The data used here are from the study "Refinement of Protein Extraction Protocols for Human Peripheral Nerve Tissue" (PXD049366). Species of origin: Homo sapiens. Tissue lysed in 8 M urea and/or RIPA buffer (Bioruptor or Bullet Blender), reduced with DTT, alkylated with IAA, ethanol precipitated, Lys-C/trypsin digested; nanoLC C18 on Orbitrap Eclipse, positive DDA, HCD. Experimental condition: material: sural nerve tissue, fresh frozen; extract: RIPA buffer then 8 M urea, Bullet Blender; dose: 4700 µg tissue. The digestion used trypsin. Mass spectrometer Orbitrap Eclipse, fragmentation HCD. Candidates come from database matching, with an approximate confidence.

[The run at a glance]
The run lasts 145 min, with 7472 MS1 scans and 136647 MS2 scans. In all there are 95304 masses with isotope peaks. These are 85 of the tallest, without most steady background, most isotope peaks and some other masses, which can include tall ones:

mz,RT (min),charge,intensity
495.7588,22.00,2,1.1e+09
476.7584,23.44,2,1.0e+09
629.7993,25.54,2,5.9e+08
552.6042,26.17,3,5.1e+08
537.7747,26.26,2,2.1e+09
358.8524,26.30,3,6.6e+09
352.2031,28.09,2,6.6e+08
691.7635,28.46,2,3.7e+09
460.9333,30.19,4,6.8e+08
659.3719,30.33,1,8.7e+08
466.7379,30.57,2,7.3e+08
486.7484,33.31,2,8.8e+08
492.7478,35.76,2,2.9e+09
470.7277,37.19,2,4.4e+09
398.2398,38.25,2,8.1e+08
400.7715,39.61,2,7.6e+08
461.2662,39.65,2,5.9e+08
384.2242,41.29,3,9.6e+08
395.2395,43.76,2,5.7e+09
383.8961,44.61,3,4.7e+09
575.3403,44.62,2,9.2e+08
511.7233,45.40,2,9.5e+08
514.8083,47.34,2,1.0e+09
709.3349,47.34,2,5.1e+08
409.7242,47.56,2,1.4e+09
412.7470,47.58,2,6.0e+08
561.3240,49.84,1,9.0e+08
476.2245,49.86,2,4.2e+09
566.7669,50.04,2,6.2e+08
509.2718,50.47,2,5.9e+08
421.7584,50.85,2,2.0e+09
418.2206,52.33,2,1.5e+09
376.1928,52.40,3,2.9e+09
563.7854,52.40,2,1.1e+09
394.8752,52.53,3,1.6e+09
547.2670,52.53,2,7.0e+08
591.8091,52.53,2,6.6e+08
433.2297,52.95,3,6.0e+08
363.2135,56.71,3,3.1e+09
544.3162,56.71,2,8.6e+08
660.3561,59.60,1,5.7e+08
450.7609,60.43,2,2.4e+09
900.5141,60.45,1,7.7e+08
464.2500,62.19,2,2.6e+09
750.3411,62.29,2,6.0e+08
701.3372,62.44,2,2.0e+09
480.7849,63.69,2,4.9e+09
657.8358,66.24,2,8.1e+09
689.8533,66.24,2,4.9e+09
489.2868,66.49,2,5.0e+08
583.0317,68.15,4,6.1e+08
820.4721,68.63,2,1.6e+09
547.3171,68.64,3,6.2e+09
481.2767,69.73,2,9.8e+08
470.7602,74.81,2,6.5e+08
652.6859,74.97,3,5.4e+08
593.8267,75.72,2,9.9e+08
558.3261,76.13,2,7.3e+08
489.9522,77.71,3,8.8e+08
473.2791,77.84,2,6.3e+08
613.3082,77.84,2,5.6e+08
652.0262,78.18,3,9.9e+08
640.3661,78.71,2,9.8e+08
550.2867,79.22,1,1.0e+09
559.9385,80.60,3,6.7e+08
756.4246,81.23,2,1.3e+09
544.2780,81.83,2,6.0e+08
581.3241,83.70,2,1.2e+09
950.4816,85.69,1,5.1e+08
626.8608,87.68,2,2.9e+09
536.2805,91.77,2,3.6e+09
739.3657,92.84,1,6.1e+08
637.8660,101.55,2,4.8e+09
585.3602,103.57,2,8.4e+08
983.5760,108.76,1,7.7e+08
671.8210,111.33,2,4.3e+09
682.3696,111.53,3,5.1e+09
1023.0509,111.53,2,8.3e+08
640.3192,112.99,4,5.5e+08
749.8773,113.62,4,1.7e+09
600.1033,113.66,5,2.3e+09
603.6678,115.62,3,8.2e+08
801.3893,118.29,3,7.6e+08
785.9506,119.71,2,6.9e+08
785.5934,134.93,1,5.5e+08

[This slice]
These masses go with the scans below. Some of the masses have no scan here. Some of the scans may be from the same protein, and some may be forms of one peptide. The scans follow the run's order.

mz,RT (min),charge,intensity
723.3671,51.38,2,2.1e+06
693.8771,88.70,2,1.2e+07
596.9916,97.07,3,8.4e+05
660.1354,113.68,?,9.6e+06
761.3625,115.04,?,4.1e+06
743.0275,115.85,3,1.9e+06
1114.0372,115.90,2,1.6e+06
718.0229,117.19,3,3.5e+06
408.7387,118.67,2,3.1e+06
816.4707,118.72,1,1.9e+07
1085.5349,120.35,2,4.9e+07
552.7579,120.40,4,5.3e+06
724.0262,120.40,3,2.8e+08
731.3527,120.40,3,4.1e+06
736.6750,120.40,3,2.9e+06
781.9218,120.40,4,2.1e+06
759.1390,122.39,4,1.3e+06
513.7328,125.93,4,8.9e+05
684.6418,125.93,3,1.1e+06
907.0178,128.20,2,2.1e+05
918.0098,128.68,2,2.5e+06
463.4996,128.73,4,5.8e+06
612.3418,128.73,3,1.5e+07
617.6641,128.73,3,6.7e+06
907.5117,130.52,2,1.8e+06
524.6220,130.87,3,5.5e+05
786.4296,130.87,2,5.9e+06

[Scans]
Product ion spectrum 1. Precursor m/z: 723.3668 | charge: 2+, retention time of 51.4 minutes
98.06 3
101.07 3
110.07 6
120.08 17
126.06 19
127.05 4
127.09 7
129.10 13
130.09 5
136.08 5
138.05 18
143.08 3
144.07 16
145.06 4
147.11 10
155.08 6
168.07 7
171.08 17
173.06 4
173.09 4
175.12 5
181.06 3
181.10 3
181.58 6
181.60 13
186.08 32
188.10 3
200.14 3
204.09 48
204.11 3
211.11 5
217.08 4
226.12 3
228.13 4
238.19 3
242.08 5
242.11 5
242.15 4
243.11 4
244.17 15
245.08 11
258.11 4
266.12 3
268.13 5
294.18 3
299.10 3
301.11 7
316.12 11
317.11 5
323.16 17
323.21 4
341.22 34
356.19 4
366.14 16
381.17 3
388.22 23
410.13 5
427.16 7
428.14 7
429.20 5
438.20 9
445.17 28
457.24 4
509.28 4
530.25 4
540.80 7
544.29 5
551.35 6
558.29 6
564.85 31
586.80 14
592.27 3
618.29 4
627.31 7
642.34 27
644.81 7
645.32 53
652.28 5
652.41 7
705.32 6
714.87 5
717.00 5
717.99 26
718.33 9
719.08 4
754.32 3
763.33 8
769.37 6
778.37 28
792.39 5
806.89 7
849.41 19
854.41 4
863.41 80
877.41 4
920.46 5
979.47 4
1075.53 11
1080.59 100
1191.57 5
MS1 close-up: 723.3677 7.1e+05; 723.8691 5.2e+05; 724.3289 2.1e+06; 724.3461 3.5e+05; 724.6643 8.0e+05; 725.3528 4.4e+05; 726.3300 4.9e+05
Best match: DEAIT[+365.1322]PLPPK
Estimated confidence: 90%
Protein: Mimecan (OGN, P20774)
Peak identities: 129.10 -> y1-H2O; 130.09 -> y1-NH3; 138.05 -> HexNAc fragment oxonium; 144.07 -> HexNAc fragment oxonium; 147.11 -> y1; 168.07 -> HexNAc-2H2O oxonium; 186.08 -> HexNAc-H2O oxonium; 204.09 -> HexNAc oxonium; 217.08 -> a2; 244.17 -> y2; 245.08 -> b2; 316.12 -> b3; 341.22 -> y3; 366.14 -> HexHexNAc oxonium; 429.20 -> b4; 530.25 -> b5; 540.80 -> Y0++; 551.35 -> y5; 627.31 -> b6; 642.34 -> Y1++; 652.41 -> y6; 1080.59 -> Y0

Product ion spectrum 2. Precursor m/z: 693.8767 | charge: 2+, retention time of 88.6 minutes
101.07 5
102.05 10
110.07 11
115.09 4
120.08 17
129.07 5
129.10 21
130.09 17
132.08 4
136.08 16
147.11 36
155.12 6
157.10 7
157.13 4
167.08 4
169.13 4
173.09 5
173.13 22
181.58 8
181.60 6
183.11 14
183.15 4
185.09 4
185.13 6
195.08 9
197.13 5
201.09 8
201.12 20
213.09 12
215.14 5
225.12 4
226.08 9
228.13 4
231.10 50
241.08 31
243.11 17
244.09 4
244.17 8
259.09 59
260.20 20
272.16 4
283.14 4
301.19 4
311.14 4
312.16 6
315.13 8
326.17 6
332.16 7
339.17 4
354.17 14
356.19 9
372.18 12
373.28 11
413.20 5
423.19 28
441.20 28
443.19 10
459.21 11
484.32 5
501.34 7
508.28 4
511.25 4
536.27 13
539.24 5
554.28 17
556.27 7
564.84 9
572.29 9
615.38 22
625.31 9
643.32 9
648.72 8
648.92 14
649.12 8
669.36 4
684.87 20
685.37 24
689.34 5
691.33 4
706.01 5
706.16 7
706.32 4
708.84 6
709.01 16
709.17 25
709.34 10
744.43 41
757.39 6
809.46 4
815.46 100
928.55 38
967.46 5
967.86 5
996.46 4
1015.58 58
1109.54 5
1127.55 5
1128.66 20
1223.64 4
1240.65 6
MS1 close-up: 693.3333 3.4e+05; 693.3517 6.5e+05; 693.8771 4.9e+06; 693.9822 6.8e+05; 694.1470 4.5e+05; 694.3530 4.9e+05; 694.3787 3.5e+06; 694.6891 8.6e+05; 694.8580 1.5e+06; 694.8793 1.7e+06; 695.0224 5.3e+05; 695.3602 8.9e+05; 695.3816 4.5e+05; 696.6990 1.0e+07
Best match: EELSLAENQLLK
Estimated confidence: 99%
Protein: Mimecan (OGN, P20774)
Peak identities: 101.07 -> imm. Q; 102.05 -> a1; 129.10 -> y1-H2O; 130.09 -> y1-NH3; 147.11 -> y1; 157.13 -> LA-CO internal; 173.09 -> AE-CO internal; 173.13 -> LS-CO internal; 183.11 -> LS-H2O internal; 185.13 -> LA internal; 201.09 -> AE internal; 201.12 -> LS internal; 226.08 -> EN-H2O internal; 231.10 -> a2; 241.08 -> b2-H2O; 243.11 -> NQ internal; 244.09 -> EN internal; 259.09 -> b2; 260.20 -> y2; 272.16 -> SLA internal; 315.13 -> AEN internal; 354.17 -> b3-H2O; 356.19 -> NQL internal; 372.18 -> b3; 373.28 -> y3; 441.20 -> b4-H2O; 443.19 -> AENQ internal; 459.21 -> b4; 484.32 -> y4-NH3; 501.34 -> y4; 554.28 -> b5-H2O; 564.84 -> y10++; 572.29 -> b5; 615.38 -> y5; 625.31 -> b6-H2O; 643.32 -> b6; 684.87 -> precursor-H2O++; 685.37 -> precursor-NH3++; 744.43 -> y6; 815.46 -> y7; 928.55 -> y8; 996.46 -> b9-H2O; 1015.58 -> y9; 1109.54 -> b10-H2O; 1127.55 -> b10; 1128.66 -> y10; 1240.65 -> b11

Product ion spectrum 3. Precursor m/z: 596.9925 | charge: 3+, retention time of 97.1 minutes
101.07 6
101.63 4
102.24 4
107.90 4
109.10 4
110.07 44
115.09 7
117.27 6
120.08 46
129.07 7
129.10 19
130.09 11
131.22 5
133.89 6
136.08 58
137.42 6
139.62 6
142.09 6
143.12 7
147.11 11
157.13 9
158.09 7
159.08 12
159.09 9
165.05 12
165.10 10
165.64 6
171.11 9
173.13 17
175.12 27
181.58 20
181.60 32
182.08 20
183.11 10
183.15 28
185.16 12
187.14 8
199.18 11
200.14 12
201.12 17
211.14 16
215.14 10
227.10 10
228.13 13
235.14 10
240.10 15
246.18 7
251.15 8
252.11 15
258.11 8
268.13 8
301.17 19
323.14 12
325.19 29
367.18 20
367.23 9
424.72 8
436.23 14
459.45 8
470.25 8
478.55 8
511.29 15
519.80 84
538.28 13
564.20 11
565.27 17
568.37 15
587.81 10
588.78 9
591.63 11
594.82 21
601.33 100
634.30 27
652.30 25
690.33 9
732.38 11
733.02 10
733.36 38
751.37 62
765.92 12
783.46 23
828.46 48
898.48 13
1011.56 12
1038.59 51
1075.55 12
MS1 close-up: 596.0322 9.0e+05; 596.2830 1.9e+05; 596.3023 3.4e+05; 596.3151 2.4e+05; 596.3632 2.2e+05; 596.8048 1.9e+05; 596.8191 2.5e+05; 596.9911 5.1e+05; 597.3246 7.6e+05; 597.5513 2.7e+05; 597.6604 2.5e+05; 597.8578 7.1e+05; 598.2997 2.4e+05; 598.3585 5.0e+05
Best match: HNALESVPLNLPESLR
Estimated confidence: 99%
Protein: Mimecan (OGN, P20774)
Peak identities: 110.07 -> imm. H; 158.09 -> y1-NH3; 173.13 -> SL-CO internal; 175.12 -> y1; 183.11 -> SL-H2O internal; 183.15 -> PL-CO internal; 200.14 -> LN-CO internal; 201.12 -> SL internal; 211.14 -> PL internal; 227.10 -> PE internal; 228.13 -> LN internal; 252.11 -> b2; 301.17 -> y5++; 323.14 -> b3; 325.19 -> PLN internal; 367.18 -> b7-H2O++; 424.72 -> b8++; 436.23 -> b4; 511.29 -> y9-NH3++; 519.80 -> y9++; 538.28 -> b10++; 565.27 -> b5; 594.82 -> b11++; 601.33 -> y5; 634.30 -> b6-H2O; 652.30 -> b6; 733.36 -> b7-H2O; 751.37 -> b7; 828.46 -> y7; 1038.59 -> y9; 1075.55 -> b10

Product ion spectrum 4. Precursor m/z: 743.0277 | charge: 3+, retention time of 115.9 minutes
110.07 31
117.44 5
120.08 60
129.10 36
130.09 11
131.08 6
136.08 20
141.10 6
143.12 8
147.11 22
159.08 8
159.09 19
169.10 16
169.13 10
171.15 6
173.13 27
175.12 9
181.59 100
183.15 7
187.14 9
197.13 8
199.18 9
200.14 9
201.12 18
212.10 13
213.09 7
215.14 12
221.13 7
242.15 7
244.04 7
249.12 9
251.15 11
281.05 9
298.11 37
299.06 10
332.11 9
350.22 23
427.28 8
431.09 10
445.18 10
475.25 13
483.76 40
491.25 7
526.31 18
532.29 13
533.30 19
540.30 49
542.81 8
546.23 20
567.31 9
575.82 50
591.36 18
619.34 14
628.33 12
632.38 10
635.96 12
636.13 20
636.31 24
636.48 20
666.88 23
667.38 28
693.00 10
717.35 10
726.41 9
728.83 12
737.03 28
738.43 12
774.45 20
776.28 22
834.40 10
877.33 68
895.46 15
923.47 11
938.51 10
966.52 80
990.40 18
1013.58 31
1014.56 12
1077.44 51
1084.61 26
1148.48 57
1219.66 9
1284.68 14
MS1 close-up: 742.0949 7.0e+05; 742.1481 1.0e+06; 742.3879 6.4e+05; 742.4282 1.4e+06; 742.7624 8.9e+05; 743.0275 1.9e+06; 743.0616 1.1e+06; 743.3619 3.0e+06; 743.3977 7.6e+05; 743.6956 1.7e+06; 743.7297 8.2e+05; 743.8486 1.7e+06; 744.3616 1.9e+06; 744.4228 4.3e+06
Best match: VIHLQFNNIASITDDTFC[+47.9847]K
Estimated confidence: 90%
Protein: Mimecan (OGN, P20774)
Peak identities: 110.07 -> imm. H; 120.08 -> imm. F; 129.10 -> y1-H2O; 130.09 -> y1-NH3; 131.08 -> AS-CO internal; 147.11 -> y1; 159.08 -> AS internal; 173.13 -> SI-CO internal; 187.14 -> IT-CO internal; 197.13 -> IT-H2O internal; 201.12 -> SI internal; 215.14 -> IT internal; 221.13 -> TF-CO internal; 242.15 -> LQ internal; 249.12 -> TF internal; 251.15 -> IH internal; 298.11 -> y2; 332.11 -> TDD internal; 350.22 -> b3; 445.18 -> y3; 475.25 -> b8-NH3++; 483.76 -> b8++; 540.30 -> b9++; 546.23 -> y4; 567.31 -> b10-NH3++; 575.82 -> b10++; 591.36 -> b5; 619.34 -> b11++; 666.88 -> b12-H2O++; 667.38 -> b12-H2O++ isotope; 726.41 -> b13++; 737.03 -> precursor-H2O+++; 738.43 -> b6; 776.28 -> y6; 877.33 -> y7; 966.52 -> b8; 990.40 -> y8; 1077.44 -> y9; 1148.48 -> y10; 1219.66 -> b11-H2O

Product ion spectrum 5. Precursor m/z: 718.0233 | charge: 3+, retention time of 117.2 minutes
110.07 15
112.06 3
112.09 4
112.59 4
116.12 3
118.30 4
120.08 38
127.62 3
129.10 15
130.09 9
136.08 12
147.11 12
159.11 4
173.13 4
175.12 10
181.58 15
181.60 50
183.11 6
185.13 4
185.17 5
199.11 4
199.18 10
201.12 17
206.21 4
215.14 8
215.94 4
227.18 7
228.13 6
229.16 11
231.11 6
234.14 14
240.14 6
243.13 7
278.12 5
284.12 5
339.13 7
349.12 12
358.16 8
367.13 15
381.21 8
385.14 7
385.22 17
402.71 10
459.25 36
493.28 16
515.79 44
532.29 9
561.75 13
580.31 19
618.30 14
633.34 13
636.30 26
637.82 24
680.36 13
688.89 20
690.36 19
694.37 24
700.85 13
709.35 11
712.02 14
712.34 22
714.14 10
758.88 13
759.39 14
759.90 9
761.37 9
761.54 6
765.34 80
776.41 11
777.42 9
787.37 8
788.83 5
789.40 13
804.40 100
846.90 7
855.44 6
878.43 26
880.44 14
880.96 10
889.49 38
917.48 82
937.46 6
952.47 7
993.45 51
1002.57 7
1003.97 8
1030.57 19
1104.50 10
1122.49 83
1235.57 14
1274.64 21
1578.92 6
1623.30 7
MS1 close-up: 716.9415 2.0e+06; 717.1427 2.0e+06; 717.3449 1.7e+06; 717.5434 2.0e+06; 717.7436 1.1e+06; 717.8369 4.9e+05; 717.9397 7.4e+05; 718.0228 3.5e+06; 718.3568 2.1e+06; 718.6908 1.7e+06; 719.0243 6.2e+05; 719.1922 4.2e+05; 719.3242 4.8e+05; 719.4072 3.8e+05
Best match: RLDFTGNLIEDIED[-18.0106]GTFSK
Estimated confidence: 60%
Lower-ranked matches: RLDFTGNLIEDIEDGT[-18.0106]FSK (prob. 25%)
The fragments leave the site open.
Protein: Mimecan (OGN, P20774)
Peak identities for the first candidate: 112.09 -> imm. R-NH3; 120.08 -> imm. F; 129.10 -> y1-H2O; 130.09 -> y1-NH3; 147.11 -> y1; 199.18 -> LI-CO internal; 215.14 -> IE-CO internal; 227.18 -> LI internal; 228.13 -> NL internal; 234.14 -> y2; 243.13 -> IE internal; 358.16 -> IED internal; 381.21 -> y3; 385.22 -> b3; 402.71 -> b7++; 459.25 -> b8++; 515.79 -> b9++; 532.29 -> b4; 561.75 -> y10++; 580.31 -> b10++; 618.30 -> y11++; 633.34 -> b5; 636.30 -> y6; 637.82 -> b11++; 690.36 -> b6; 694.37 -> b12++; 712.02 -> precursor-H2O+++; 712.34 -> precursor-NH3+++; 758.88 -> b13++; 759.39 -> b13++ isotope; 765.34 -> y7; 776.41 -> a7; 787.37 -> b7-NH3; 804.40 -> b7; 878.43 -> y8; 889.49 -> a8; 917.48 -> b8; 993.45 -> y9; 1002.57 -> a9; 1030.57 -> b9; 1104.50 -> y10-H2O; 1122.49 -> y10; 1235.57 -> y11; 1274.64 -> b11

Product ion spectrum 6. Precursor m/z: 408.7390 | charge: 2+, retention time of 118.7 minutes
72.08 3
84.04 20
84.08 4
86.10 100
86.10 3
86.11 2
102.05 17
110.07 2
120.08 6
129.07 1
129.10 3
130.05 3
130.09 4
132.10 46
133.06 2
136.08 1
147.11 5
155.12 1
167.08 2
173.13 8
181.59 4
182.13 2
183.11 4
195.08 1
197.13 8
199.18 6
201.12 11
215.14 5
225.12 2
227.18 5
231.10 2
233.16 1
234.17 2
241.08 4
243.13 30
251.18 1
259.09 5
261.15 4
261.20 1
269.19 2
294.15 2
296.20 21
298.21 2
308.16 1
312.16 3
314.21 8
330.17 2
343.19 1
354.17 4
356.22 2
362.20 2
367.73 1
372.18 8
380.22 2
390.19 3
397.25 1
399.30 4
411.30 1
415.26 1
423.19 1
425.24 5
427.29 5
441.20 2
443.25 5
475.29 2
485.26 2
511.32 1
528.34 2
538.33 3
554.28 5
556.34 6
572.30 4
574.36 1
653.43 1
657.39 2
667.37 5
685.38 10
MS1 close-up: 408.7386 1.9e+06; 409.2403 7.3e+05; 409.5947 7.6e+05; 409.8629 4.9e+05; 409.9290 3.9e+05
Best match: LSLLEEL
Estimated confidence: 95%
Protein: Mimecan (OGN, P20774) (or a close relative)
Peak identities: 84.04 -> imm. E-H2O; 86.10 -> imm. L/I; 102.05 -> imm. E; 132.10 -> y1; 173.13 -> a2; 183.11 -> b2-H2O; 199.18 -> LL-CO internal; 201.12 -> b2; 227.18 -> LL internal; 231.10 -> EE-CO internal; 241.08 -> EE-H2O internal; 243.13 -> y2-H2O; 259.09 -> EE internal; 261.15 -> y2; 296.20 -> b3-H2O; 314.21 -> b3; 356.22 -> LLE internal; 372.18 -> y3-H2O; 390.19 -> y3; 399.30 -> a4; 427.29 -> b4; 443.25 -> SLLE internal; 485.26 -> y4-H2O; 528.34 -> a5; 538.33 -> b5-H2O; 556.34 -> b5; 657.39 -> a6; 667.37 -> b6-H2O; 685.38 -> b6

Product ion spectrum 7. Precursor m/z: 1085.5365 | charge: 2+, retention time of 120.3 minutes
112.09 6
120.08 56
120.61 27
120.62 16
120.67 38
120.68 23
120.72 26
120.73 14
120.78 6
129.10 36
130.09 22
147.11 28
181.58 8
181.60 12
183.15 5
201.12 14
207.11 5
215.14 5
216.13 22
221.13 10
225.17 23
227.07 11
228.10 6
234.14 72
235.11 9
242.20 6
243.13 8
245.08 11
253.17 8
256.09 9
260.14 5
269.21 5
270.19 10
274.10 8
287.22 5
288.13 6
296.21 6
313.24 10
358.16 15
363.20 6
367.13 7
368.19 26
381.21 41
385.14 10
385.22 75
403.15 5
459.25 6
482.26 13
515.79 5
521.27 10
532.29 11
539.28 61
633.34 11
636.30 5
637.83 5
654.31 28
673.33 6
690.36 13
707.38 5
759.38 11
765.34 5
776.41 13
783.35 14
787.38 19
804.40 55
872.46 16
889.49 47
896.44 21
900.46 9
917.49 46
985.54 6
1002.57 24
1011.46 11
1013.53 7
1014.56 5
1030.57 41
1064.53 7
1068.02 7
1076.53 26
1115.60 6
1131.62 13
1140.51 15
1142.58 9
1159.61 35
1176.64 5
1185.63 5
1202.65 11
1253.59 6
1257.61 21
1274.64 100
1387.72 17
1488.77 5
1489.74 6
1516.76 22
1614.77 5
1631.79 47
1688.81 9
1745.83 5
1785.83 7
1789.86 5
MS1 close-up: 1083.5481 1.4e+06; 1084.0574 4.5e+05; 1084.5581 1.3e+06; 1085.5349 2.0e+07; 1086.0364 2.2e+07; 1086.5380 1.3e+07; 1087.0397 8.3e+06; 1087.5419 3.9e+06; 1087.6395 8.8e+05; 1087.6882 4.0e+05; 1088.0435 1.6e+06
Best match: RLDFTGNLIEDIEDGTFSK
Estimated confidence: 99%
Protein: Mimecan (OGN, P20774)
Peak identities: 112.09 -> imm. R-NH3; 120.08 -> imm. F; 129.10 -> y1-H2O; 130.09 -> y1-NH3; 147.11 -> y1; 207.11 -> FS-CO internal; 215.14 -> IE-CO internal; 216.13 -> y2-H2O; 227.07 -> ED-H2O internal; 234.14 -> y2; 235.11 -> FS internal; 242.20 -> a2; 243.13 -> IE internal; 245.08 -> ED internal; 253.17 -> b2-NH3; 256.09 -> DGT-H2O internal; 270.19 -> b2; 274.10 -> DGT internal; 358.16 -> IED internal; 363.20 -> y3-H2O; 368.19 -> b3-NH3; 381.21 -> y3; 385.22 -> b3; 482.26 -> y4; 515.79 -> b9++; 521.27 -> y5-H2O; 532.29 -> b4; 539.28 -> y5; 633.34 -> b5; 636.30 -> y6-H2O; 637.83 -> b11++; 654.31 -> y6; 673.33 -> b6-NH3; 690.36 -> b6; 765.34 -> y7-H2O; 776.41 -> a7; 783.35 -> y7; 787.38 -> b7-NH3; 804.40 -> b7; 889.49 -> a8; 896.44 -> y8; 900.46 -> b8-NH3; 917.49 -> b8; 1002.57 -> a9; 1011.46 -> y9; 1030.57 -> b9; 1076.53 -> precursor-H2O++; 1131.62 -> a10; 1140.51 -> y10; 1142.58 -> b10-NH3; 1159.61 -> b10; 1253.59 -> y11; 1257.61 -> b11-NH3; 1274.64 -> b11; 1387.72 -> b12; 1488.77 -> a13; 1516.76 -> b13; 1614.77 -> b14-NH3; 1631.79 -> b14; 1688.81 -> b15; 1789.86 -> b16

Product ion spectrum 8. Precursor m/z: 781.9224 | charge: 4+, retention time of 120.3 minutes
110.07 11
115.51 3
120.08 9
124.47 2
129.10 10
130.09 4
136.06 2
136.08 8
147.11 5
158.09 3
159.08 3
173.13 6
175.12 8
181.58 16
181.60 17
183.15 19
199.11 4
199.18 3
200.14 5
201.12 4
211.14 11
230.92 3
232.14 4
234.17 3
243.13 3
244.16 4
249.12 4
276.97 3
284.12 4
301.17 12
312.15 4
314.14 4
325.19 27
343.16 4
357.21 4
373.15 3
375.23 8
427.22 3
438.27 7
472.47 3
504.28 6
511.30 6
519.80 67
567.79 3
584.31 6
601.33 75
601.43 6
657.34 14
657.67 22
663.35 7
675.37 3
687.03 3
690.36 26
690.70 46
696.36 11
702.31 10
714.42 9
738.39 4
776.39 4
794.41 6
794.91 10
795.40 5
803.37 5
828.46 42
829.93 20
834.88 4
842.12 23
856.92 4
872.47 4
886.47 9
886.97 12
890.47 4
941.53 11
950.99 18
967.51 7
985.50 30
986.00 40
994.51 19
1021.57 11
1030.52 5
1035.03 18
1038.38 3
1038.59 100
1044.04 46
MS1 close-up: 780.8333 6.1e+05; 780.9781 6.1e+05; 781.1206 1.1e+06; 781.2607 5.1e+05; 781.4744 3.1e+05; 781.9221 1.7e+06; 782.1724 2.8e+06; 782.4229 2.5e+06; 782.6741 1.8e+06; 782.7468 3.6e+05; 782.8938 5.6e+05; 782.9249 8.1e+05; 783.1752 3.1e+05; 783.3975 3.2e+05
Compared with scan 3, the neutral mass is about 1335.70 Da heavier. Shared peaks include scan 3's y1, y5, y5++, y7, y9 and y9++.
Best match: KLN[+0.9840]NLTFLYLDHNALESVPLNLPESLR
Estimated confidence: 65%
Lower-ranked matches: KLNN[+0.9840]LTFLYLDHNALESVPLNLPESLR (prob. 15%); KLNNLTFLYLDHN[+0.9840]ALESVPLNLPESLR (prob. 10%)
The fragments leave the site open.
Protein: Mimecan (OGN, P20774)
Peak identities for the first candidate: 110.07 -> imm. H; 120.08 -> imm. F; 136.08 -> imm. Y; 158.09 -> y1-NH3; 173.13 -> SL-CO internal; 175.12 -> y1; 183.15 -> PL-CO internal; 201.12 -> SL internal; 211.14 -> PL internal; 243.13 -> LE internal; 249.12 -> TF internal; 301.17 -> y5++; 314.14 -> PES internal; 325.19 -> PLN internal; 343.16 -> LN[+0.9840]N internal; 357.21 -> b3; 375.23 -> y3; 438.27 -> PLNL internal; 504.28 -> y4; 519.80 -> y9++; 584.31 -> y5-NH3; 601.33 -> y5; 663.35 -> b17+++; 696.36 -> b18+++; 714.42 -> y6; 794.41 -> b13++; 794.91 -> b13++ isotope; 828.46 -> y7; 829.93 -> b14++; 842.12 -> b22+++; 886.47 -> b15++; 886.97 -> b15++ isotope; 941.53 -> y8; 950.99 -> b16++; 985.50 -> b17-H2O++; 986.00 -> b17-NH3++; 994.51 -> b17++; 1021.57 -> y9-NH3; 1035.03 -> b18-H2O++; 1038.59 -> y9; 1044.04 -> b18++

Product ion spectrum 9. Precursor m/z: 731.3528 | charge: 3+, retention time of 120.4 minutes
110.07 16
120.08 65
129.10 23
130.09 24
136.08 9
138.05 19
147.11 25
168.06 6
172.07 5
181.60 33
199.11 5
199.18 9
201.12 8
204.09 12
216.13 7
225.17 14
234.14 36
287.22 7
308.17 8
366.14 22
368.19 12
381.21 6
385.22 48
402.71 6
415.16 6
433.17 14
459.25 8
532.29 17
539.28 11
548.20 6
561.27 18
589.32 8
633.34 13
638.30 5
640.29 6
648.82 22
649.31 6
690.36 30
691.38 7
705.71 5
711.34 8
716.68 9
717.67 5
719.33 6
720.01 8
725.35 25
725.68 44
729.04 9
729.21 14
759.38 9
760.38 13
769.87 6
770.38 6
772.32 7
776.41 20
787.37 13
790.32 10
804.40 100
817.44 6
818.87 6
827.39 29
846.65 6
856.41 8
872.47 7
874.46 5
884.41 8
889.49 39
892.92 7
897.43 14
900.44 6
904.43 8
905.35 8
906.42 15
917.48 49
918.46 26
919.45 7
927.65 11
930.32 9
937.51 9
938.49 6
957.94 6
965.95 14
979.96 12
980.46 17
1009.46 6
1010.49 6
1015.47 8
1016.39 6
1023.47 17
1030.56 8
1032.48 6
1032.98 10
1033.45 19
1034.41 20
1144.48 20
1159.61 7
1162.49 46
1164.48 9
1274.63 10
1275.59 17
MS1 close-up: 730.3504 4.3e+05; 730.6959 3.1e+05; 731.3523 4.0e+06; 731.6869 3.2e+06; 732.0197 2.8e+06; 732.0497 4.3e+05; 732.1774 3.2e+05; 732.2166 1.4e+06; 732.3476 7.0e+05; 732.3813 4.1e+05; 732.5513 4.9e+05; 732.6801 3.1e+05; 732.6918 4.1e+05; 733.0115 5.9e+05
Against scan 7, this peptide measures about 21.98 Da heavier. Shared peaks include that scan's b7, b8, b9, b10, y1, y2, y3 and y5. Moved by the same mass, divided by the ion's charge: scan 7's b11++ to 648.82, y9 to 1033.45, y10 to 1162.49.
Best match: RLDFTGNLIEDIEDGTFSK + a sodium ion in place of a proton (+21.982 Da) (site open)
Estimated confidence: 90%
Protein: Mimecan (OGN, P20774)
Peak identities: 120.08 -> imm. F; 129.10 -> y1-H2O; 130.09 -> y1-NH3; 147.11 -> y1; 172.07 -> GN internal; 216.13 -> y2-H2O; 234.14 -> y2; 308.17 -> b5-H2O++; 368.19 -> b3-NH3; 381.21 -> y3; 385.22 -> b3; 402.71 -> b7++; 459.25 -> b8++; 532.29 -> b4; 539.28 -> y5; 633.34 -> b5; 638.30 -> y11++; 640.29 -> b11-NH3++; 648.82 -> b11++; 690.36 -> b6; 725.35 -> precursor-H2O+++; 725.68 -> precursor-NH3+++; 769.87 -> b13++; 770.38 -> b13++ isotope; 776.41 -> a7; 787.37 -> b7-NH3; 804.40 -> b7; 818.87 -> b14-NH3++; 827.39 -> b14++; 889.49 -> a8; 904.43 -> y16++; 906.42 -> b16++; 917.48 -> b8; 979.96 -> b17++; 980.46 -> b17++ isotope; 1009.46 -> y18-H2O++; 1023.47 -> b18++; 1030.56 -> b9; 1033.45 -> y9; 1144.48 -> y10-H2O; 1159.61 -> b10; 1162.49 -> y10

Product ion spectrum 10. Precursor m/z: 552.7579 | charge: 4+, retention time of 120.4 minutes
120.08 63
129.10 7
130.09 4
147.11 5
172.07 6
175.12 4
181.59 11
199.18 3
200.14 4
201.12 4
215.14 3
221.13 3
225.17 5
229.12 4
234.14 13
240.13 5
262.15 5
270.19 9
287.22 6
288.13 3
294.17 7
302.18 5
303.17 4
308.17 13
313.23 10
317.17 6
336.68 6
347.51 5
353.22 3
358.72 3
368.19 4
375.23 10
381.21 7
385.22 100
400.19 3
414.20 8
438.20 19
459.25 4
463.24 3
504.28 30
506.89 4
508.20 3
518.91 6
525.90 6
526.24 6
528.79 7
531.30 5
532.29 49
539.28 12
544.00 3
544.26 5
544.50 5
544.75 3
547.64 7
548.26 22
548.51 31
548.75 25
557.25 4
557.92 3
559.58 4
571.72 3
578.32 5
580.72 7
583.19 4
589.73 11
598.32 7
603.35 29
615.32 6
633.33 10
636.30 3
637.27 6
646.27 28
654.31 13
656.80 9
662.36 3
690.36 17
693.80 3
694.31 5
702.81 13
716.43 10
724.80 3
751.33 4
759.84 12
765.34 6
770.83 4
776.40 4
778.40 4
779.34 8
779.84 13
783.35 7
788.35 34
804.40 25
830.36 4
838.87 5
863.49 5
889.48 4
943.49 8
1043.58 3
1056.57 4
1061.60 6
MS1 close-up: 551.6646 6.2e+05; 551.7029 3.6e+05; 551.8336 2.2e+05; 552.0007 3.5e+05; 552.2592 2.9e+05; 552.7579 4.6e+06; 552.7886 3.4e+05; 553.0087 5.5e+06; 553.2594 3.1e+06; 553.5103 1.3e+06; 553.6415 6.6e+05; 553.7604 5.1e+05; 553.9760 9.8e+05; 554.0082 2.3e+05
Compared with scan 7, the neutral mass is about 37.94 Da heavier. Recurring here: that scan's b6, b7, y1, y2, y3, y5, y6 and y7. Shifted by that mass, divided by the ion's charge: that scan's b11++ to 656.80.
Best match: RLDFTGNLIEDIEDGTFSK plus a calcium ion in place of two protons (+37.947 Da), site not determined
Estimated confidence: 90%
Protein: Mimecan (OGN, P20774)
Peak identities: 120.08 -> imm. F; 129.10 -> y1-H2O; 130.09 -> y1-NH3; 147.11 -> y1; 172.07 -> GN internal; 201.12 -> LD-CO internal; 229.12 -> LD internal; 234.14 -> y2; 270.19 -> b2; 308.17 -> b5-H2O++; 317.17 -> b5++; 336.68 -> b6-H2O++; 368.19 -> b3-NH3; 381.21 -> y3; 385.22 -> b3; 459.25 -> b8++; 532.29 -> b4; 539.28 -> y5; 548.26 -> precursor-H2O++++; 548.51 -> precursor-NH3++++; 548.75 -> precursor-NH3++++ isotope; 580.72 -> y10-H2O++; 589.73 -> y10++; 615.32 -> b5-H2O; 633.33 -> b5; 636.30 -> y6-H2O; 637.27 -> y11-H2O++; 646.27 -> y11++; 654.31 -> y6; 656.80 -> b11++; 662.36 -> a6; 690.36 -> b6; 693.80 -> y12-H2O++; 694.31 -> y12-H2O++ isotope; 702.81 -> y12++; 751.33 -> y13-NH3++; 759.84 -> y13++; 765.34 -> y7-H2O; 776.40 -> a7; 779.34 -> y14-H2O++; 779.84 -> y14-NH3++; 783.35 -> y7; 788.35 -> y14++; 804.40 -> b7; 830.36 -> y15-NH3++; 838.87 -> y15++

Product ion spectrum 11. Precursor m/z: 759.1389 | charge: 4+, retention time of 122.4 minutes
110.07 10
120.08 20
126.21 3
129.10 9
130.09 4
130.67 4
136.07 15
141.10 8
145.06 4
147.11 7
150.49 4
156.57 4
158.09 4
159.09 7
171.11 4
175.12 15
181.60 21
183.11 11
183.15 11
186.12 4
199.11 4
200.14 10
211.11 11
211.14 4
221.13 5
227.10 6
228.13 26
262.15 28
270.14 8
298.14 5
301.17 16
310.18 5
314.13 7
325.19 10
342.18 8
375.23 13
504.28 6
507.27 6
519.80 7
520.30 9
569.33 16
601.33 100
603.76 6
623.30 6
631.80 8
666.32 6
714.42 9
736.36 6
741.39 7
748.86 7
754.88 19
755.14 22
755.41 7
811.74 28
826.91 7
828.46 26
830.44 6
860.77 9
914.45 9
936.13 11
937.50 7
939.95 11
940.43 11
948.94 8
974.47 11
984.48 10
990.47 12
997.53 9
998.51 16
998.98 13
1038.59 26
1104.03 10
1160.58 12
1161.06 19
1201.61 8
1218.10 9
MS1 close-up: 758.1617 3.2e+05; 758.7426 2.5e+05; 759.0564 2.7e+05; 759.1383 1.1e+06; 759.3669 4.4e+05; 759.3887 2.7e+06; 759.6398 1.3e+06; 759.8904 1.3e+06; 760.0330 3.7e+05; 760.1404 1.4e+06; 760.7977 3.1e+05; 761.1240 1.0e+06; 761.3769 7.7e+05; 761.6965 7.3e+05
Best match: LNNLTFLYLDHNALESVPLNLPESLR + a calcium ion in place of two protons (+37.947 Da) (site open)
Estimated confidence: 40%
Protein: Mimecan (OGN, P20774), if the peptide is right
Peak identities: 110.07 -> imm. H; 120.08 -> imm. F; 136.07 -> imm. Y; 158.09 -> y1-NH3; 175.12 -> y1; 183.15 -> PL-CO internal; 199.11 -> PE-CO internal; 200.14 -> a2; 211.11 -> b2-NH3; 211.14 -> PL internal; 227.10 -> PE internal; 228.13 -> b2; 301.17 -> y5++; 314.13 -> PES internal; 342.18 -> b3; 375.23 -> y3; 504.28 -> y4; 519.80 -> y9++; 569.33 -> y10++; 601.33 -> y5; 714.42 -> y6; 754.88 -> precursor-NH3++++; 828.46 -> y7; 936.13 -> y24+++; 939.95 -> b16-H2O++; 940.43 -> b16-NH3++; 948.94 -> b16++; 1038.59 -> y9; 1160.58 -> b20++

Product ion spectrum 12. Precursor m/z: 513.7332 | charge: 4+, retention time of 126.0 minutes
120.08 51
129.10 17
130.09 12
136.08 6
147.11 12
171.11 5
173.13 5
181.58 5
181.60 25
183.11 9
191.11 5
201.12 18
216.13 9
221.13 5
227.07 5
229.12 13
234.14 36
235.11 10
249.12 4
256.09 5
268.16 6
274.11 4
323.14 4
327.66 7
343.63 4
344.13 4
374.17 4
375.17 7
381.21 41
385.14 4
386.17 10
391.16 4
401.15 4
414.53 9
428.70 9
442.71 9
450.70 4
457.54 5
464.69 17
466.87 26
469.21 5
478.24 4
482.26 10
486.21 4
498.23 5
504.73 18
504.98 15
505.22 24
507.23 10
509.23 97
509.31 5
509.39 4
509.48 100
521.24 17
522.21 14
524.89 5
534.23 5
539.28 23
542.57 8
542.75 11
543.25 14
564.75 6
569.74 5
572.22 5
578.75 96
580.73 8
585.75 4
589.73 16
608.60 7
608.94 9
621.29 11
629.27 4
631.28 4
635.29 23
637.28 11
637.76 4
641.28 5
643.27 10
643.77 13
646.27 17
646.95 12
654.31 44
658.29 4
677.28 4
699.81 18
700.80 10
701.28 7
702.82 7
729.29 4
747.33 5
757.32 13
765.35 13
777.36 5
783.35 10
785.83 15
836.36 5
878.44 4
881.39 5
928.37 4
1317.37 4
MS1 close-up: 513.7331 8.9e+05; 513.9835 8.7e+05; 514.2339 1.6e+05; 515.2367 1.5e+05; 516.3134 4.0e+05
Compared with scan 10, this peptide measures about 156.10 Da lighter. Recurring here: scan 10's y2, y3, y5, y6, y7, y10++, y11++ and y12++. Moved by the same mass: scan 10's b3 to 229.12 (b2 here).
Best match: LDFTGNLIEDIEDGTFSK plus a calcium ion in place of two protons (+37.947 Da), site not determined
Estimated confidence: 90%
Protein: Mimecan (OGN, P20774)
Peak identities: 120.08 -> imm. F; 129.10 -> y1-H2O; 130.09 -> y1-NH3; 147.11 -> y1; 191.11 -> y3++; 201.12 -> a2; 216.13 -> y2-H2O; 221.13 -> FT-CO internal; 229.12 -> b2; 234.14 -> y2; 235.11 -> FS internal; 249.12 -> FT internal; 256.09 -> DGT-H2O internal; 274.11 -> DGT internal; 327.66 -> y6++; 381.21 -> y3; 482.26 -> y4; 509.23 -> precursor-H2O++++; 509.48 -> precursor-H2O++++ isotope; 539.28 -> y5; 589.73 -> y10++; 631.28 -> b6-NH3; 637.28 -> y6-NH3; 637.76 -> y11-NH3++; 646.27 -> y11++; 654.31 -> y6; 702.82 -> y12++; 765.35 -> y7-H2O; 783.35 -> y7

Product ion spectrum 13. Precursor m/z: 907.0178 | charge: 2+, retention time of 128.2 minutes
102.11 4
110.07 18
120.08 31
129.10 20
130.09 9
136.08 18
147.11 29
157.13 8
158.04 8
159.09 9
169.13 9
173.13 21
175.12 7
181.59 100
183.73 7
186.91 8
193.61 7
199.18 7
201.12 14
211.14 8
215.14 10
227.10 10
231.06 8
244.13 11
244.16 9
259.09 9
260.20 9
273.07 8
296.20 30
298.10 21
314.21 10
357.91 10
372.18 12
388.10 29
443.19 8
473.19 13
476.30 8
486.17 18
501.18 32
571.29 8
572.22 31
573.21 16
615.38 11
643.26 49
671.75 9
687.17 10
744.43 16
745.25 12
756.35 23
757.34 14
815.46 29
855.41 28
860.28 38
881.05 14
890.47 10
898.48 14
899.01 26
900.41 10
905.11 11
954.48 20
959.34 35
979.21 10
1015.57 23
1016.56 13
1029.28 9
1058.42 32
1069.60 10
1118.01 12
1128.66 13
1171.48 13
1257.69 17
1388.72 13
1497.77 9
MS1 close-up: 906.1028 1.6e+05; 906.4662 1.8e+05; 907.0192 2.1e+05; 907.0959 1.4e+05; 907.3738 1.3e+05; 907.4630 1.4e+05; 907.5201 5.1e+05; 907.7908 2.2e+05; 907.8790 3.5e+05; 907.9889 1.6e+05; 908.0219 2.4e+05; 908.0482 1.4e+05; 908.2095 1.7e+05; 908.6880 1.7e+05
Relative to scan 2, the neutral mass is about 426.28 Da heavier. Recurring here: scan 2's y1, y2, y5, y6, y7, y9 and y10. Moved by the same mass: that scan's b6 to 1069.60 (b10 here).
Best match: LSLLEELSLAENQLLK
Estimated confidence: 99%
Protein: Mimecan (OGN, P20774)
Peak identities: 129.10 -> y1-H2O; 130.09 -> y1-NH3; 147.11 -> y1; 173.13 -> a2; 201.12 -> b2; 260.20 -> y2; 296.20 -> b3-H2O; 314.21 -> b3; 615.38 -> y5; 744.43 -> y6; 815.46 -> y7; 1015.57 -> y9; 1069.60 -> b10; 1128.66 -> y10; 1257.69 -> y11

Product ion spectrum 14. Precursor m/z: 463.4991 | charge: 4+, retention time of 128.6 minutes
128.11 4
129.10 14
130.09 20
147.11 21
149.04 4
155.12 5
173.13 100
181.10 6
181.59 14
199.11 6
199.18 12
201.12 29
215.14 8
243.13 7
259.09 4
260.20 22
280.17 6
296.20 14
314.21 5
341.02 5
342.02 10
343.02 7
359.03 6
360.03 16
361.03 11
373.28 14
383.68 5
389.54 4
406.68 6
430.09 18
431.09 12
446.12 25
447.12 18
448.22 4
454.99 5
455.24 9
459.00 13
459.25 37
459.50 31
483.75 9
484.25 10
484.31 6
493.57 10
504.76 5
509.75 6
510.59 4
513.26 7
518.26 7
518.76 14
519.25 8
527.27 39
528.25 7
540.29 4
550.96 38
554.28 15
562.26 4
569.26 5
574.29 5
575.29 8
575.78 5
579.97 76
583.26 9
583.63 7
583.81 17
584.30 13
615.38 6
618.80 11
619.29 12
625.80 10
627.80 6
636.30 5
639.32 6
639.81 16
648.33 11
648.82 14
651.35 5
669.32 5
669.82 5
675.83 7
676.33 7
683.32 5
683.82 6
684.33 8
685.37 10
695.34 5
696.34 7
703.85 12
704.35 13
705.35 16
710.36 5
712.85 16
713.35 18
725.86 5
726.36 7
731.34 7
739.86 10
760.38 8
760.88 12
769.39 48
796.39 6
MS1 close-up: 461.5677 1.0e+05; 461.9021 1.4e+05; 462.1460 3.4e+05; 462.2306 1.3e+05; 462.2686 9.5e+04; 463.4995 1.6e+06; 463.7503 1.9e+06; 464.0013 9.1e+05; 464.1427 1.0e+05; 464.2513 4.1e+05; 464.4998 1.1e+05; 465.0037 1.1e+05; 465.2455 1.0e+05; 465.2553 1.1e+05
Against scan 13, this peptide measures about 37.95 Da heavier. The peaks in common include that scan's b2, b3, y1, y2 and y5.
Best match: LSLLEELSLAENQLLK with a calcium ion in place of two protons (+37.947 Da) (unlocalised)
Estimated confidence: 90%
Protein: Mimecan (OGN, P20774)
Peak identities: 129.10 -> y1-H2O; 130.09 -> y1-NH3; 147.11 -> y1; 173.13 -> a2; 201.12 -> b2; 215.14 -> LE-CO internal; 243.13 -> LE internal; 259.09 -> EE internal; 260.20 -> y2; 296.20 -> b3-H2O; 314.21 -> b3; 373.28 -> y3; 459.00 -> precursor-H2O++++; 459.25 -> precursor-NH3++++; 459.50 -> precursor-NH3++++ isotope; 483.75 -> y8++; 484.25 -> y8++ isotope; 484.31 -> y4-NH3; 518.26 -> y9-H2O++; 518.76 -> y9-NH3++; 527.27 -> y9++; 575.29 -> y10-NH3++; 583.81 -> y10++; 615.38 -> y5; 639.32 -> y11-H2O++; 648.33 -> y11++; 685.37 -> b6; 703.85 -> y12-H2O++; 704.35 -> y12-H2O++ isotope; 712.85 -> y12++; 713.35 -> y12++ isotope; 760.38 -> y13-H2O++; 760.88 -> y13-NH3++; 769.39 -> y13++

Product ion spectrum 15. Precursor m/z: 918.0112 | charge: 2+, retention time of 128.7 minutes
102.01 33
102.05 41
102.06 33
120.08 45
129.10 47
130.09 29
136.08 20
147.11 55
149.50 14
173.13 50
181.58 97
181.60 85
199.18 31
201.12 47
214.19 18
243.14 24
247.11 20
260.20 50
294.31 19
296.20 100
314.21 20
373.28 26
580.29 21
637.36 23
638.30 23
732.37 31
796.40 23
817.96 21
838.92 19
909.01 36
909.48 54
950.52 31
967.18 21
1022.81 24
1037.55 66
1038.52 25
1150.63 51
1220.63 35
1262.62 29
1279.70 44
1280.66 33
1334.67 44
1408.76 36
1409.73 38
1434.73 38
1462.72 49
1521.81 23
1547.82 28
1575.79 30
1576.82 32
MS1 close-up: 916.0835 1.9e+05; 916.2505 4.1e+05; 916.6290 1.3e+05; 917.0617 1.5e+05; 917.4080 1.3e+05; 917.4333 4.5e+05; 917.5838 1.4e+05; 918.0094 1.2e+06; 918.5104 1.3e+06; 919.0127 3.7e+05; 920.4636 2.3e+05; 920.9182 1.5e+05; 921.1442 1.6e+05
Relative to scan 13, the neutral mass is about 21.99 Da heavier. The peaks in common include that scan's b2, b3, y1 and y2. Shifted by that mass: that scan's y9 to 1037.55, y10 to 1150.63, y11 to 1279.70.
Best match: LSLLEELSLAENQLLK and a sodium ion in place of a proton (+21.982 Da), position not fixed by the fragments
Estimated confidence: 90%
Protein: Mimecan (OGN, P20774)
Peak identities: 102.05 -> imm. E; 129.10 -> y1-H2O; 130.09 -> y1-NH3; 147.11 -> y1; 173.13 -> a2; 201.12 -> b2; 260.20 -> y2; 296.20 -> b3-H2O; 314.21 -> b3; 373.28 -> y3; 817.96 -> y14++; 909.01 -> precursor-H2O++; 909.48 -> precursor-NH3++; 950.52 -> y8; 1037.55 -> y9; 1150.63 -> y10; 1220.63 -> b11; 1279.70 -> y11; 1334.67 -> b12; 1434.73 -> a13; 1462.72 -> b13; 1521.81 -> y13; 1547.82 -> a14; 1575.79 -> b14

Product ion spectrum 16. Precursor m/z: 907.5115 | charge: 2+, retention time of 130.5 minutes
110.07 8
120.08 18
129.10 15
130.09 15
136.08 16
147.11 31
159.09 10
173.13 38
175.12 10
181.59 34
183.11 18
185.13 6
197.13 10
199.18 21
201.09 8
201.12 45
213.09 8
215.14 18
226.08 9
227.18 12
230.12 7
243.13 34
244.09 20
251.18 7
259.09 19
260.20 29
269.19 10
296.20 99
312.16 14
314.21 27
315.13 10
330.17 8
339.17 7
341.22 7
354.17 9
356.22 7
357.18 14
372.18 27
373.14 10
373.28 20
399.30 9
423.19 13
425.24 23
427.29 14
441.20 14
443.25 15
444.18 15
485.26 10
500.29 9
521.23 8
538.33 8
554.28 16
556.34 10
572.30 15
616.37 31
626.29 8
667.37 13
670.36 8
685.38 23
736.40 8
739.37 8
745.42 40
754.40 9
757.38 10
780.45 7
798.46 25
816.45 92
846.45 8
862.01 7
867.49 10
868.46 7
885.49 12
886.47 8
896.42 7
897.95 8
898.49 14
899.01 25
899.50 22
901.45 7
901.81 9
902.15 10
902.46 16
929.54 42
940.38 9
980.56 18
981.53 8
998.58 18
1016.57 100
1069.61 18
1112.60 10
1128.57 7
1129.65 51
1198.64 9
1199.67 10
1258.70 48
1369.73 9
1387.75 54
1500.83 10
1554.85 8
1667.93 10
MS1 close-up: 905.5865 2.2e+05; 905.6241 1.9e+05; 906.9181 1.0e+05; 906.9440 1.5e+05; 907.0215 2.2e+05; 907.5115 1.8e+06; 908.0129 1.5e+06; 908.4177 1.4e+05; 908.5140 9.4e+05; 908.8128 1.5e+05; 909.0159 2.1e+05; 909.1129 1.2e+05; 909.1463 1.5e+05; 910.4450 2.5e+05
Relative to scan 13, the neutral mass is about 0.99 Da heavier. Shared peaks include scan 13's b2, b3, b10, y1 and y2. Shifted by that mass: that scan's y5 to 616.37, y6 to 745.42, y7 to 816.45, y9 to 1016.57, y10 to 1129.65.
Best match: LSLLEELSLAEN[+0.9840]QLLK
Estimated confidence: 50%
Lower-ranked matches: LSLLEELSLAENQ[+0.9840]LLK (prob. 45%)
The fragments leave the site open.
Protein: Mimecan (OGN, P20774)
Peak identities for the first candidate: 129.10 -> y1-H2O; 130.09 -> y1-NH3; 147.11 -> y1; 173.13 -> a2; 183.11 -> b2-H2O; 185.13 -> LA internal; 199.18 -> LL-CO internal; 201.09 -> AE internal; 201.12 -> b2; 215.14 -> LE-CO internal; 227.18 -> LL internal; 243.13 -> LE internal; 244.09 -> N[+0.9840]Q internal; 259.09 -> EE internal; 260.20 -> y2; 296.20 -> b3-H2O; 312.16 -> ELS-H2O internal; 314.21 -> b3; 330.17 -> ELS internal; 354.17 -> LEE-H2O internal; 356.22 -> LLE internal; 357.18 -> N[+0.9840]QL internal; 372.18 -> LEE internal; 373.14 -> EN[+0.9840]Q internal; 373.28 -> y3; 399.30 -> a4; 427.29 -> b4; 443.25 -> SLLE internal; 444.18 -> AEN[+0.9840]Q internal; 485.26 -> LLEE internal; 538.33 -> b5-H2O; 556.34 -> b5; 616.37 -> y5; 667.37 -> b6-H2O; 685.38 -> b6; 745.42 -> y6; 780.45 -> b7-H2O; 798.46 -> b7; 816.45 -> y7; 867.49 -> b8-H2O; 885.49 -> b8; 898.49 -> precursor-H2O++; 899.01 -> precursor-NH3++; 929.54 -> y8; 980.56 -> b9-H2O; 998.58 -> b9; 1016.57 -> y9; 1069.61 -> b10; 1129.65 -> y10; 1198.64 -> b11; 1258.70 -> y11; 1369.73 -> y12-H2O; 1387.75 -> y12; 1500.83 -> y13; 1554.85 -> b14; 1667.93 -> b15

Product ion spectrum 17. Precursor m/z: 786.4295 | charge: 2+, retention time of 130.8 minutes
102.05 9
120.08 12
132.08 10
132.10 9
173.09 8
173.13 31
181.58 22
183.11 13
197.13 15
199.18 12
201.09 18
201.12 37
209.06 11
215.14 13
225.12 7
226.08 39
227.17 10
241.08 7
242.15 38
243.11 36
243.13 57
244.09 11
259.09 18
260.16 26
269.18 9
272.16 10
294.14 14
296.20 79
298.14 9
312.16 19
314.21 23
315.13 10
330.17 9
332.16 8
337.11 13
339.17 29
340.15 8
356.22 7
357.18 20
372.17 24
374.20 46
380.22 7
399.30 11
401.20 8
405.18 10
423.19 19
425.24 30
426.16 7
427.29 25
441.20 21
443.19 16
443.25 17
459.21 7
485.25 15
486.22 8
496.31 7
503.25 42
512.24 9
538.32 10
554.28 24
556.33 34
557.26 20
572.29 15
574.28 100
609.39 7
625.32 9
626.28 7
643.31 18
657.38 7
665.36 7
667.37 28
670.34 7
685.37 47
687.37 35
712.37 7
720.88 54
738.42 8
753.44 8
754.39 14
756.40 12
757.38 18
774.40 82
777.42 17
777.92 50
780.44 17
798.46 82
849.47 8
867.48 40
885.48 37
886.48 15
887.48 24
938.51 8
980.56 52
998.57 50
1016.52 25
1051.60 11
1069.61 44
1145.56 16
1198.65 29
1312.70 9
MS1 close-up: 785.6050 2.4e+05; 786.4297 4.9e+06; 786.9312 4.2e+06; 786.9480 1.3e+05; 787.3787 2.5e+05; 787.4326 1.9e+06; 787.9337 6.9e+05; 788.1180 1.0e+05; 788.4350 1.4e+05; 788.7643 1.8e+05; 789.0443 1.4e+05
Compared with scan 13, the neutral mass is about 241.18 Da lighter. Shared peaks include scan 13's b2, b3 and b10. Moved by the same mass: that scan's y5 to 374.20 (y3 here), y6 to 503.25 (y4 here), y7 to 574.28 (y5 here), y9 to 774.40 (y7 here), y10 to 887.48 (y8 here).
Best match: LSLLEELSLAENQL
Estimated confidence: 99%
Protein: Mimecan (OGN, P20774)
Peak identities: 102.05 -> imm. E; 132.10 -> y1; 173.09 -> AE-CO internal; 173.13 -> a2; 183.11 -> b2-H2O; 199.18 -> LL-CO internal; 201.09 -> AE internal; 201.12 -> b2; 226.08 -> EN-H2O internal; 227.17 -> LL internal; 241.08 -> EE-H2O internal; 242.15 -> y2-H2O; 243.11 -> NQ internal; 243.13 -> y2-NH3; 244.09 -> EN internal; 259.09 -> EE internal; 260.16 -> y2; 272.16 -> SLA internal; 296.20 -> b3-H2O; 312.16 -> ELS-H2O internal; 314.21 -> b3; 315.13 -> AEN internal; 330.17 -> ELS internal; 356.22 -> LLE internal; 357.18 -> y3-NH3; 372.17 -> LEE internal; 374.20 -> y3; 399.30 -> a4; 401.20 -> SLAE internal; 427.29 -> b4; 443.19 -> AENQ internal; 443.25 -> SLLE internal; 459.21 -> EELS internal; 486.22 -> y4-NH3; 503.25 -> y4; 538.32 -> b5-H2O; 556.33 -> b5; 557.26 -> y5-NH3; 574.28 -> y5; 657.38 -> a6; 667.37 -> b6-H2O; 670.34 -> y6-NH3; 685.37 -> b6; 687.37 -> y6; 757.38 -> y7-NH3; 774.40 -> y7; 777.42 -> precursor-H2O++; 777.92 -> precursor-NH3++; 780.44 -> b7-H2O; 798.46 -> b7; 867.48 -> b8-H2O; 885.48 -> b8; 887.48 -> y8; 980.56 -> b9-H2O; 998.57 -> b9; 1016.52 -> y9; 1051.60 -> b10-H2O; 1069.61 -> b10; 1145.56 -> y10; 1198.65 -> b11; 1312.70 -> b12

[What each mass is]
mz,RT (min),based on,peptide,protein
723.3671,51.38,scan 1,DEAIT[+365.1322]PLPPK,OGN
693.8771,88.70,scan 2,EELSLAENQLLK,OGN
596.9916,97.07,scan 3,HNALESVPLNLPESLR,OGN
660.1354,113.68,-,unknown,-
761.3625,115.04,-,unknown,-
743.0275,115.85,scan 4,VIHLQFNNIASITDDTFC[+47.9847]K,OGN
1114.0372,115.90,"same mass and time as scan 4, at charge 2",VIHLQFNNIASITDDTFC[+47.9847]K,OGN
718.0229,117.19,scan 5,RLDFTGNLIEDIED[-18.0106]GTFSK (site uncertain),OGN
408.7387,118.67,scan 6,LSLLEEL,OGN (or a close relative)
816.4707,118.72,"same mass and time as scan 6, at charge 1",LSLLEEL,OGN (or a close relative)
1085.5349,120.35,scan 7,RLDFTGNLIEDIEDGTFSK,OGN
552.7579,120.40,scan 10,"RLDFTGNLIEDIEDGTFSK plus a calcium ion in place of two protons (+37.947 Da), site not determined",OGN
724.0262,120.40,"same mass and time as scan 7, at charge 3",RLDFTGNLIEDIEDGTFSK,OGN
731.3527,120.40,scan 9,"RLDFTGNLIEDIEDGTFSK, carrying a sodium ion in place of a proton (+21.982 Da) at an undetermined site",OGN
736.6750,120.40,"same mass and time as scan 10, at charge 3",RLDFTGNLIEDIEDGTFSK + a calcium ion in place of two protons (+37.947 Da) (site open),OGN
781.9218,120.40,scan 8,KLN[+0.9840]NLTFLYLDHNALESVPLNLPESLR (site uncertain),OGN
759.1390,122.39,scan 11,LNNLTFLYLDHNALESVPLNLPESLR with a calcium ion in place of two protons (+37.947 Da); the site is not settled (only a guess),"OGN, if the peptide is right"
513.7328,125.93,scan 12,"LDFTGNLIEDIEDGTFSK plus a calcium ion in place of two protons (+37.947 Da), site not determined",OGN
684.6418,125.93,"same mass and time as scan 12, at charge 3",LDFTGNLIEDIEDGTFSK with a calcium ion in place of two protons (+37.947 Da); the site is not settled,OGN
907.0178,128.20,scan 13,LSLLEELSLAENQLLK,OGN
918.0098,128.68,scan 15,"LSLLEELSLAENQLLK, carrying a sodium ion in place of a proton (+21.982 Da) at an undetermined site",OGN
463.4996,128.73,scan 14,LSLLEELSLAENQLLK with a calcium ion in place of two protons (+37.947 Da); the site is not settled,OGN
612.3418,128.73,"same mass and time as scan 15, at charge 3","LSLLEELSLAENQLLK plus a sodium ion in place of a proton (+21.982 Da), site not determined",OGN
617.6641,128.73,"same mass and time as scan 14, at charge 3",LSLLEELSLAENQLLK with a calcium ion in place of two protons (+37.947 Da) (unlocalised),OGN
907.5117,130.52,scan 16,LSLLEELSLAEN[+0.9840]QLLK (site uncertain),OGN
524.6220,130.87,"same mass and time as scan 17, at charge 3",LSLLEELSLAENQL,OGN
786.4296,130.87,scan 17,LSLLEELSLAENQL,OGN

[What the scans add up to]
- Scans 1, 2, 3, 4, 5, 6, 7, 8, 9, 10, 12, 13, 14, 15, 16 and 17: 10 peptides of Mimecan (OGN, P20774). These scans cover residues 76-85, 147-181 and 211-256 of its 298 residues. 1 of the peptides could also come from a close relative. Scan 11 may belong here too.